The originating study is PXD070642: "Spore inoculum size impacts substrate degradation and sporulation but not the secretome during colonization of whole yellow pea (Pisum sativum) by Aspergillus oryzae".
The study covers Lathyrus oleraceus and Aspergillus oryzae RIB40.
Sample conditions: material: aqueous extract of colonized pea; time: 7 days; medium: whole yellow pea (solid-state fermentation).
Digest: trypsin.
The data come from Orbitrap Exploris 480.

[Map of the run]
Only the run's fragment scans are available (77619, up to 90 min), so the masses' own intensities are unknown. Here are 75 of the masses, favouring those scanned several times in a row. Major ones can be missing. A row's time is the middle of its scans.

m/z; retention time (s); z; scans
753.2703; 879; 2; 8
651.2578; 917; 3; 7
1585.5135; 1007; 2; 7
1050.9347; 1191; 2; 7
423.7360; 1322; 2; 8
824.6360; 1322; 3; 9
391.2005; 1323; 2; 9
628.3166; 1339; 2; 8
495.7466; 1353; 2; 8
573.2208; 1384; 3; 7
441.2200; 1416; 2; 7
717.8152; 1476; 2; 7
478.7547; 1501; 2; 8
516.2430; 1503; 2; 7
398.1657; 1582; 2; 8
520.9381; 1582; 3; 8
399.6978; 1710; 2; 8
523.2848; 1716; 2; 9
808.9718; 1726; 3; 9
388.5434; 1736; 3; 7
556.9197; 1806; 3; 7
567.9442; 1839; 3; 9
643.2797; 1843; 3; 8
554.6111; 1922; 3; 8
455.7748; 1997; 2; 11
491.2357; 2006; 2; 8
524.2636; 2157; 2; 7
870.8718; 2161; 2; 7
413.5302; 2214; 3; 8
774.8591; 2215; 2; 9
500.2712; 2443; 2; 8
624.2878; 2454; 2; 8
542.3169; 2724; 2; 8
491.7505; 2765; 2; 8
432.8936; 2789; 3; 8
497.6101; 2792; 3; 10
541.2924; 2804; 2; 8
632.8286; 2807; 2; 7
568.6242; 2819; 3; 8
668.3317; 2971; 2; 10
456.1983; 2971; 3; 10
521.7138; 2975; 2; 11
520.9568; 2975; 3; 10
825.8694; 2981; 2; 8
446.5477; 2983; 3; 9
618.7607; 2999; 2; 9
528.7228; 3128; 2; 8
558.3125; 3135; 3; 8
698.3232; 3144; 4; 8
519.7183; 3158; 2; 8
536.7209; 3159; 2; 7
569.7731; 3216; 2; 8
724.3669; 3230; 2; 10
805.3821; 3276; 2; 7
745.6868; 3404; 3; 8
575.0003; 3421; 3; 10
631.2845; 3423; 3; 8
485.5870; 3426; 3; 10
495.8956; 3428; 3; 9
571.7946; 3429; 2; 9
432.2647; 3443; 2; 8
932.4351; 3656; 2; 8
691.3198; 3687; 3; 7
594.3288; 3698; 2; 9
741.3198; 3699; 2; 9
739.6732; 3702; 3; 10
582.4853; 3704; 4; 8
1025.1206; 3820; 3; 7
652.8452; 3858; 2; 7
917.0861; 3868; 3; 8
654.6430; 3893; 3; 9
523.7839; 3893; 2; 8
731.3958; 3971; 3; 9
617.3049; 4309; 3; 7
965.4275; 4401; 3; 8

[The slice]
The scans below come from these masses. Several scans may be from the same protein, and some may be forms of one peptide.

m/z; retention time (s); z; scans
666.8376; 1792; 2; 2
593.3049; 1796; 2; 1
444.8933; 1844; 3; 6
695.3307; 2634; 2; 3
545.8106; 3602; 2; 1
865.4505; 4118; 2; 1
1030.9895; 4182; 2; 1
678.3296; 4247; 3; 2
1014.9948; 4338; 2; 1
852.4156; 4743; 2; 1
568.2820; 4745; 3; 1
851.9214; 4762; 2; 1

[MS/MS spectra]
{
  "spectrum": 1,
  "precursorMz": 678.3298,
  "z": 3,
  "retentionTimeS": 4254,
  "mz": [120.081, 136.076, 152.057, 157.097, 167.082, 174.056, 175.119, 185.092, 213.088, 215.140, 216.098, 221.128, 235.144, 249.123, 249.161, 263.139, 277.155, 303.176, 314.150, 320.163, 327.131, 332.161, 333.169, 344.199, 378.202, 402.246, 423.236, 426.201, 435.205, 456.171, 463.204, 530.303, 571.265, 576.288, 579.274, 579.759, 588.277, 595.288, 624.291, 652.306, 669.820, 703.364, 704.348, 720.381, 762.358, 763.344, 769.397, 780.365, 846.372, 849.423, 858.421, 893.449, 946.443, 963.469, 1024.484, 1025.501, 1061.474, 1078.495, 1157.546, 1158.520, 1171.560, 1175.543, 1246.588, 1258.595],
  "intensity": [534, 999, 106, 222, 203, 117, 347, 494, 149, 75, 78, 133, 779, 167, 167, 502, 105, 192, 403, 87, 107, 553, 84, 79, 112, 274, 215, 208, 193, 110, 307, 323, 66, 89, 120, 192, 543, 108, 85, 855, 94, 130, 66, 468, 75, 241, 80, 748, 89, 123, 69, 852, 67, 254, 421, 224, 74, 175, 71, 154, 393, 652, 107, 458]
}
Possible peptides:
1. YVYLTFAPDNEW[+3.9949]QVQR [90%]
Fragment assignments:
- 120.081: immonium F
- 136.076: immonium Y
- 175.119: y1+
- 185.092: int PD-CO
- 213.088: int PD
- 215.140: int LT
- 221.128: int TF-CO
- 235.144: a2+
- 249.123: int TF
- 249.161: int YL-CO
- 263.139: b2+
- 277.155: int YL
- 303.176: y2+
- 320.163: int TFA
- 327.131: int PDN
- 378.202: int YLT
- 402.246: y3+
- 426.201: b3+
- 456.171: int PDNE
- 530.303: y4+
- 579.274: y9-H2O++
- 579.759: y9-NH3++
- 588.277: y9++
- 720.381: y5+
- 769.397: b6-H2O+
- 849.423: y6+
- 946.443: y7-NH3+
- 963.469: y7+
- 1061.474: y8-NH3+
- 1078.495: y8+
- 1157.546: y9-H2O+
- 1158.520: y9-NH3+
- 1175.543: y9+
- 1246.588: y10+

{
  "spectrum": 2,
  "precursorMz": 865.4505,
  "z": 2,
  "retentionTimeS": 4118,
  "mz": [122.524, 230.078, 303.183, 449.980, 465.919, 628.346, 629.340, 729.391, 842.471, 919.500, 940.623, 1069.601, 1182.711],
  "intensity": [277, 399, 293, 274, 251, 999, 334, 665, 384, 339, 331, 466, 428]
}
Possible peptides:
1. NDIGM[+15.9949]LNLLTPENIR at M+1 [90%]
Fragment assignments:
- 230.078: b2+
- 628.346: y5+
- 729.391: y6+
- 842.471: y7+
- 1069.601: y9+

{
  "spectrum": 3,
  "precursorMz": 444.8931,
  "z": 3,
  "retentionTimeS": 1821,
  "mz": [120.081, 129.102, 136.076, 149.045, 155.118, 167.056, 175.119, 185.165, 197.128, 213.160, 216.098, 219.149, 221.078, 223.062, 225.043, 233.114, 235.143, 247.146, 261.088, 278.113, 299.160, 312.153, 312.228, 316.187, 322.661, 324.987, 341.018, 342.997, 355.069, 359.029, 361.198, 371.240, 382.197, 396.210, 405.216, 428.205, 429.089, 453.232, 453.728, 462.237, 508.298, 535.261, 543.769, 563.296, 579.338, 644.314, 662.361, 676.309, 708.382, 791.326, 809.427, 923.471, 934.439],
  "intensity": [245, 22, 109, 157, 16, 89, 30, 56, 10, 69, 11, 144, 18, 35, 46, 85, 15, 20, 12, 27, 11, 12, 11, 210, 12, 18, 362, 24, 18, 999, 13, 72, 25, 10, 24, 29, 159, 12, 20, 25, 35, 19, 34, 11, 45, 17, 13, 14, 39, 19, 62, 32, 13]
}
Possible peptides:
1. FVYNTEAHPVR [99%]
Fragment assignments:
- 120.081: immonium F
- 136.076: immonium Y
- 175.119: y1+
- 219.149: a2+
- 247.146: b2+
- 371.240: y3+
- 396.210: y7-H2O++
- 405.216: y7++
- 453.232: y8-H2O++
- 453.728: y8-NH3++
- 462.237: y8++
- 508.298: y4+
- 535.261: y9-NH3++
- 543.769: y9++
- 579.338: y5+
- 708.382: y6+
- 809.427: y7+
- 923.471: y8+

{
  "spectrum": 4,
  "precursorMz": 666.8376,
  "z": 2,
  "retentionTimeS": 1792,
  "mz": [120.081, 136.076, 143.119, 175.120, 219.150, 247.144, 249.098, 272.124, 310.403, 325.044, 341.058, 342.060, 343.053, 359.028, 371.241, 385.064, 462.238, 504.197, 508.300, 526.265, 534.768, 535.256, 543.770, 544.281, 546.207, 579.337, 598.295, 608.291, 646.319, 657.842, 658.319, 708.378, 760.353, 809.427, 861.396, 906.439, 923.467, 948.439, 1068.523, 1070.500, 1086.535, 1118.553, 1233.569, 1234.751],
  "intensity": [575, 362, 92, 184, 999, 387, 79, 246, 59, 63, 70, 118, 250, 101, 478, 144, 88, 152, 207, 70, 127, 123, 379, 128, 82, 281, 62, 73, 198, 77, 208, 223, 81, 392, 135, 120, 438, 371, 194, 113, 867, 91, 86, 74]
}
Same neutral mass as scan 3, in a different charge state and at about the same time. The peaks in common include that scan's y3+, y4+, y5+, y6+, y7+, y8+, y8++ and y9++.
Possible peptides:
1. FVYNTEAHPVR [99%]
Fragment assignments:
- 120.081: immonium F
- 136.076: immonium Y
- 175.120: y1+
- 219.150: a2+
- 247.144: b2+
- 371.241: y3+
- 462.238: y8++
- 508.300: y4+
- 534.768: y9-H2O++
- 535.256: y9-NH3++
- 543.770: y9++
- 579.337: y5+
- 658.319: p-NH3++
- 708.378: y6+
- 809.427: y7+
- 906.439: y8-NH3+
- 923.467: y8+
- 1068.523: y9-H2O+
- 1086.535: y9+

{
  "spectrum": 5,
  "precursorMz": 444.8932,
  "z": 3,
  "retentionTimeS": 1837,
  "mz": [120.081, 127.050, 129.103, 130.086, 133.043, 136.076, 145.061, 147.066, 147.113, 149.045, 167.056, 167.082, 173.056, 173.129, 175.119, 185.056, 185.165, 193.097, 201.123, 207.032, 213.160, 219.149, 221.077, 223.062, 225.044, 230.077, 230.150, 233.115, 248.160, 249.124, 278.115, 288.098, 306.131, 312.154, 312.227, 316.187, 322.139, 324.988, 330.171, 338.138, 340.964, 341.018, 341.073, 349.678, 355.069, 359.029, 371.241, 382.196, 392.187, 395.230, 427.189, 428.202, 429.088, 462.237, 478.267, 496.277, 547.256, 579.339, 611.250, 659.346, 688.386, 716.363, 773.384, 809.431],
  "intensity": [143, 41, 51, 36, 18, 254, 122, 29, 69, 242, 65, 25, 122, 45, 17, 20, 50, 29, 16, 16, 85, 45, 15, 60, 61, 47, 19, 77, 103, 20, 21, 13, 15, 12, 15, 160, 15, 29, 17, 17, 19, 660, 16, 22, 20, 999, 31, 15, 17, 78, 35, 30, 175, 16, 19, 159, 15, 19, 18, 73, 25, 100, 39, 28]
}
The same precursor as scan 3 and at about the same time. The peaks in common include scan 3's y1+, y3+, y5+, y7+ and y8++.
Possible peptides:
1. FVYNTEAHPVR [90%]
Fragment assignments:
- 120.081: immonium F
- 136.076: immonium Y
- 175.119: y1+
- 219.149: a2+
- 371.241: y3+
- 462.237: y8++
- 579.339: y5+
- 809.431: y7+
Probably mixed in: DGGYTFTK (2+, m/z 444.71): y1+ 147.113, b2+ 173.056, b3+ 230.077, y2+ 248.160, y3+ 395.230, y4+ 496.277, y5+ 659.346, y6+ 716.363, y7+ 773.384

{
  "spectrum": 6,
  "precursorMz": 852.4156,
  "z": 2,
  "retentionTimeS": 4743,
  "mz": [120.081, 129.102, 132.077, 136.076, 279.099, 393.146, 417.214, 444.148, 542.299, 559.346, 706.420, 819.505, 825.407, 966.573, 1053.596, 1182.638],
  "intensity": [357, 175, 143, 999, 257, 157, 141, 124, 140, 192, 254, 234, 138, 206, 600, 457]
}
Possible peptides:
1. YDNQESFLFAEVLK at M+1 [90%]
2. YDNQ[+0.9840]ESFLFAEVLK [5%]
Fragment assignments (top candidate):
- 120.081: immonium F
- 129.102: y1-H2O+
- 136.076: immonium Y
- 279.099: b2+
- 393.146: b3+
- 559.346: y5+
- 706.420: y6+
- 819.505: y7+
- 966.573: y8+
- 1053.596: y9+
- 1182.638: y10+

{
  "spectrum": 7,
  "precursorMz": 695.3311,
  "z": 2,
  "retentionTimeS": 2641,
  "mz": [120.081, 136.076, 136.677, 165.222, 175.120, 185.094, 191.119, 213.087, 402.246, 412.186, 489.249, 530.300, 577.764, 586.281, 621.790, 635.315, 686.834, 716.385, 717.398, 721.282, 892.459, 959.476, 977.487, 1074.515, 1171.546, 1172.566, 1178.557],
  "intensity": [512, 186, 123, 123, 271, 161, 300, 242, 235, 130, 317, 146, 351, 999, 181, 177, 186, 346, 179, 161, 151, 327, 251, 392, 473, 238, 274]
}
Relative to scan 1, the neutral mass is about 643.32 Da lighter. Recurring here: scan 1's y1+, y3+ and y4+.
Possible peptides:
1. FAPDNEWQVQR [99%]
Fragment assignments:
- 120.081: immonium F
- 175.120: y1+
- 185.094: int PD-CO
- 191.119: a2+
- 213.087: int PD
- 402.246: y3+
- 530.300: y4+
- 577.764: y9-NH3++
- 586.281: y9++
- 621.790: y10++
- 716.385: y5+
- 959.476: y7+
- 1074.515: y8+
- 1171.546: y9+

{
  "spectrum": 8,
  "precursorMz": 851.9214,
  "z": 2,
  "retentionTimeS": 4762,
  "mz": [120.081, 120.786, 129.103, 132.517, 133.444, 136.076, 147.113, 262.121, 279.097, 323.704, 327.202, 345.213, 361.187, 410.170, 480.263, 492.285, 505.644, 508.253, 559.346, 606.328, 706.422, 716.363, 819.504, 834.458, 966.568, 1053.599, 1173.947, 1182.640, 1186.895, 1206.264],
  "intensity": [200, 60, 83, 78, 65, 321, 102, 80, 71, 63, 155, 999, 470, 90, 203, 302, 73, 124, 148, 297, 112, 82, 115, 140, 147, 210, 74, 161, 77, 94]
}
Possible peptides:
1. YDNQESFLFAEVLK [99%]
Fragment assignments:
- 120.081: immonium F
- 129.103: y1-H2O+
- 136.076: immonium Y
- 147.113: y1+
- 279.097: b2+
- 559.346: y5+
- 706.422: y6+
- 819.504: y7+
- 966.568: y8+
- 1053.599: y9+
- 1182.640: y10+

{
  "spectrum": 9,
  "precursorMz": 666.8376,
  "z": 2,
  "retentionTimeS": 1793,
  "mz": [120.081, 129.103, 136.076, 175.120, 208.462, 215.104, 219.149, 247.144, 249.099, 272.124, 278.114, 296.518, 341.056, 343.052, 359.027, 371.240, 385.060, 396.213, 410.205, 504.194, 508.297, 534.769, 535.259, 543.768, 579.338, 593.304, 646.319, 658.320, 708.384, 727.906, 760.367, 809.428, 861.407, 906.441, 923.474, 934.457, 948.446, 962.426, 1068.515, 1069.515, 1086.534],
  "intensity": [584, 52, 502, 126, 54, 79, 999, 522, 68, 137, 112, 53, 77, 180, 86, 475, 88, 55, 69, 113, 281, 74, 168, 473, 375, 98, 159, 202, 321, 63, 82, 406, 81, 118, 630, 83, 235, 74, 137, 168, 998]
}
The same precursor as scan 4 and at about the same time. The peaks in common include that scan's y3+, y4+, y5+, y6+, y7+, y8+, y9+ and y9++.
Possible peptides:
1. FVYNTEAHPVR [99%]
Fragment assignments:
- 120.081: immonium F
- 136.076: immonium Y
- 175.120: y1+
- 219.149: a2+
- 247.144: b2+
- 278.114: int YN
- 371.240: y3+
- 396.213: y7-H2O++
- 410.205: b3+
- 508.297: y4+
- 534.769: y9-H2O++
- 535.259: y9-NH3++
- 543.768: y9++
- 579.338: y5+
- 593.304: y10++
- 658.320: p-NH3++
- 708.384: y6+
- 809.428: y7+
- 906.441: y8-NH3+
- 923.474: y8+
- 962.426: b8+
- 1068.515: y9-H2O+
- 1069.515: y9-NH3+
- 1086.534: y9+

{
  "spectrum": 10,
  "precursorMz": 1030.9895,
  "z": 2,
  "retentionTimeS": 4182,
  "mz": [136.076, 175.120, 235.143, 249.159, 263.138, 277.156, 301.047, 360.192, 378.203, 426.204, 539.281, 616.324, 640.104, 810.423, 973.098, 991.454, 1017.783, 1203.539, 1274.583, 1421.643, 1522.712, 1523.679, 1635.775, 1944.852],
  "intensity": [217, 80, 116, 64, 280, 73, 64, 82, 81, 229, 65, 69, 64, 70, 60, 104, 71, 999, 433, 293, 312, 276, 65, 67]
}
Relative to scan 1, the neutral mass is about 28.00 Da heavier. The peaks in common include scan 1's b2+, b3+ and y1+. Shifted by that mass: that scan's y7+ to 991.454, y9+ to 1203.539, y10+ to 1274.583.
Possible peptides:
1. YVYLTFAPDNEW[+31.9898]QVQR [80%]
Fragment assignments:
- 136.076: immonium Y
- 175.120: y1+
- 235.143: a2+
- 249.159: int YL-CO
- 263.138: b2+
- 277.156: int YL
- 360.192: int YLT-H2O
- 378.203: int YLT
- 426.204: b3+
- 539.281: b4+
- 991.454: y7+
- 1203.539: y9+
- 1274.583: y10+
- 1421.643: y11+
- 1522.712: y12+
- 1635.775: y13+

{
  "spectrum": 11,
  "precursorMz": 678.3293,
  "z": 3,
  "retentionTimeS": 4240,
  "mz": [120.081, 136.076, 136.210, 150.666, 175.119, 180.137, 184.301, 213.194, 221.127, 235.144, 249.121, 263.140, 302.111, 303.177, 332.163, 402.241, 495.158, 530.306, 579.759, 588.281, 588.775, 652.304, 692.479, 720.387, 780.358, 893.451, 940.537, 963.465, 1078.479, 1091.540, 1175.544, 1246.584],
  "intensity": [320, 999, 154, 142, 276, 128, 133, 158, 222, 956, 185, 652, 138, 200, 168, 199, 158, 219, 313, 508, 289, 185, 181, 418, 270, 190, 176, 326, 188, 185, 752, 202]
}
The same precursor as scan 1 and at about the same time. Recurring here: scan 1's y3+, y4+, y5+, y7+, y8+, y9+, y9++ and y10+.
Possible peptides:
1. YVYLTFAPDNEW[+3.9949]QVQR [90%]
Fragment assignments:
- 120.081: immonium F
- 136.076: immonium Y
- 175.119: y1+
- 221.127: int TF-CO
- 235.144: a2+
- 249.121: int TF
- 263.140: b2+
- 303.177: y2+
- 402.241: y3+
- 530.306: y4+
- 579.759: y9-NH3++
- 588.281: y9++
- 720.387: y5+
- 963.465: y7+
- 1078.479: y8+
- 1175.544: y9+
- 1246.584: y10+

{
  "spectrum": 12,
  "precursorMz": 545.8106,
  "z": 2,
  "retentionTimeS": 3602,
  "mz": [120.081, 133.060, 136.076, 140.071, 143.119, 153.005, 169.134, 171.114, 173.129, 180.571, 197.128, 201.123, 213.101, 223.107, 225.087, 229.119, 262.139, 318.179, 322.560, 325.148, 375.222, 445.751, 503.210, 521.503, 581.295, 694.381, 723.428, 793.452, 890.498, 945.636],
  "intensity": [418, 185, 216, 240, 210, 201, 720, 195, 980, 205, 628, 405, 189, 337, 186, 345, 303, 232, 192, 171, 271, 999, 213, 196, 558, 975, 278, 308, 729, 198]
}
Possible peptides: not identified

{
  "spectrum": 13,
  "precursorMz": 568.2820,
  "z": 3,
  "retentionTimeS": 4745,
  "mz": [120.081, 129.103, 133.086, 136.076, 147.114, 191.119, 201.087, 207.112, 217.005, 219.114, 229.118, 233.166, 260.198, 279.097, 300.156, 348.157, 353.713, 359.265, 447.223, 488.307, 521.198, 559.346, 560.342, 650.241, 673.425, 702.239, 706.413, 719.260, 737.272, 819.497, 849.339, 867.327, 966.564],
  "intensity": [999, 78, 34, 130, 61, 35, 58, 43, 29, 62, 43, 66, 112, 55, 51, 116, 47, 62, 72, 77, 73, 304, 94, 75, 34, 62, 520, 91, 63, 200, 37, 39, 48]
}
The same neutral mass as scan 8, at another charge and at about the same time. The peaks in common include that scan's b2+, y1+, y5+, y6+, y7+ and y8+.
Possible peptides:
1. YDNQESFLFAEVLK [99%]
Fragment assignments:
- 120.081: immonium F
- 129.103: y1-H2O+
- 136.076: immonium Y
- 147.114: y1+
- 191.119: int FA-CO
- 201.087: int AE
- 219.114: int FA
- 229.118: int EV
- 260.198: y2+
- 279.097: b2+
- 300.156: int AEV
- 348.157: int FAE
- 353.713: y6++
- 359.265: y3+
- 447.223: int FAEV
- 488.307: y4+
- 521.198: b4+
- 559.346: y5+
- 650.241: b5+
- 706.413: y6+
- 719.260: b6-H2O+
- 737.272: b6+
- 819.497: y7+
- 966.564: y8+

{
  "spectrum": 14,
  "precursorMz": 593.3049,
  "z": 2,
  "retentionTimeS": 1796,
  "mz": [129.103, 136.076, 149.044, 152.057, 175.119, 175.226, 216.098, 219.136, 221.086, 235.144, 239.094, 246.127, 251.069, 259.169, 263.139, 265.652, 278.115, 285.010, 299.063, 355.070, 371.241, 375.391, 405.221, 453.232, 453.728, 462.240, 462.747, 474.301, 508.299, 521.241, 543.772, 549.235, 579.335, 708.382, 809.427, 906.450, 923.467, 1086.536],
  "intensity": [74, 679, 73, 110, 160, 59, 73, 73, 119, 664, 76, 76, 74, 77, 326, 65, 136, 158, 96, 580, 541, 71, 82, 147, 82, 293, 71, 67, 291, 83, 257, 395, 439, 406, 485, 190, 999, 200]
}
Against scan 3, this peptide measures about 147.06 Da lighter. The peaks in common include that scan's y4+, y5+, y6+, y7+, y7++, y8+, y8++ and y9++.
Possible peptides:
1. VYNTEAHPVR [99%]
Fragment assignments:
- 136.076: immonium Y
- 175.119: y1+
- 216.098: int NT
- 235.144: a2+
- 263.139: b2+
- 278.115: int YN
- 371.241: y3+
- 405.221: y7++
- 453.232: y8-H2O++
- 453.728: y8-NH3++
- 462.240: y8++
- 508.299: y4+
- 543.772: y9++
- 579.335: y5+
- 708.382: y6+
- 809.427: y7+
- 906.450: y8-NH3+
- 923.467: y8+
- 1086.536: y9+

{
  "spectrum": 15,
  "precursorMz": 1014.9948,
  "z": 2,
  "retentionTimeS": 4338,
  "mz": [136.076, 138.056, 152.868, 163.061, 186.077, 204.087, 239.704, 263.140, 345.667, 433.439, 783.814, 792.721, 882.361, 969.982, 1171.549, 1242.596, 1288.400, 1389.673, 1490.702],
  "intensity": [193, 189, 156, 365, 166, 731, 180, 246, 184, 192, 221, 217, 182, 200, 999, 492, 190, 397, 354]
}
Relative to scan 11, the neutral mass is about 3.99 Da lighter. Recurring here: that scan's b2+. Shifted by that mass: scan 11's y9+ to 1171.549, y10+ to 1242.596.
Possible peptides:
1. YVYLTFAPDNEWQVQR [90%]
Fragment assignments:
- 136.076: immonium Y
- 263.140: b2+
- 1171.549: y9+
- 1242.596: y10+
- 1389.673: y11+
- 1490.702: y12+

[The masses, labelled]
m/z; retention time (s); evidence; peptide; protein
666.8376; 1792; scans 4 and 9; FVYNTEAHPVR; mns1B
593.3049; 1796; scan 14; VYNTEAHPVR; mns1B
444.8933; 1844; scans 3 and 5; FVYNTEAHPVR; mns1B
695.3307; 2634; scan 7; FAPDNEWQVQR; mns1B
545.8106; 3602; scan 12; no label; -
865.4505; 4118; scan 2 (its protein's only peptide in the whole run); NDIGM[+15.9949]LNLLTPENIR at M+1; DNA, SC102 (Q2UA73) (rests on one peptide)
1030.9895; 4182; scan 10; YVYLTFAPDNEW[+31.9898]QVQR (uncertain); mns1B, if the peptide is right
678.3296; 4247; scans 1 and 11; YVYLTFAPDNEW[+3.9949]QVQR; mns1B
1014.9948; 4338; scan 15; YVYLTFAPDNEWQVQR; mns1B
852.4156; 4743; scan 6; YDNQESFLFAEVLK at M+1; mns1B
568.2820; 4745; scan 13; YDNQESFLFAEVLK; mns1B
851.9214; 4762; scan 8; YDNQESFLFAEVLK; mns1B

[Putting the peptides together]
- Scans 1, 3, 4, 5, 6, 7, 8, 9, 11, 13, 14 and 15: 5 peptides of Mannosyl-oligosaccharide alpha-1,2-mannosidase 1B (mns1B, Q2ULB2). These scans cover residues 462-491 and 497-507 of its 510 residues. Scan 10 may belong here too.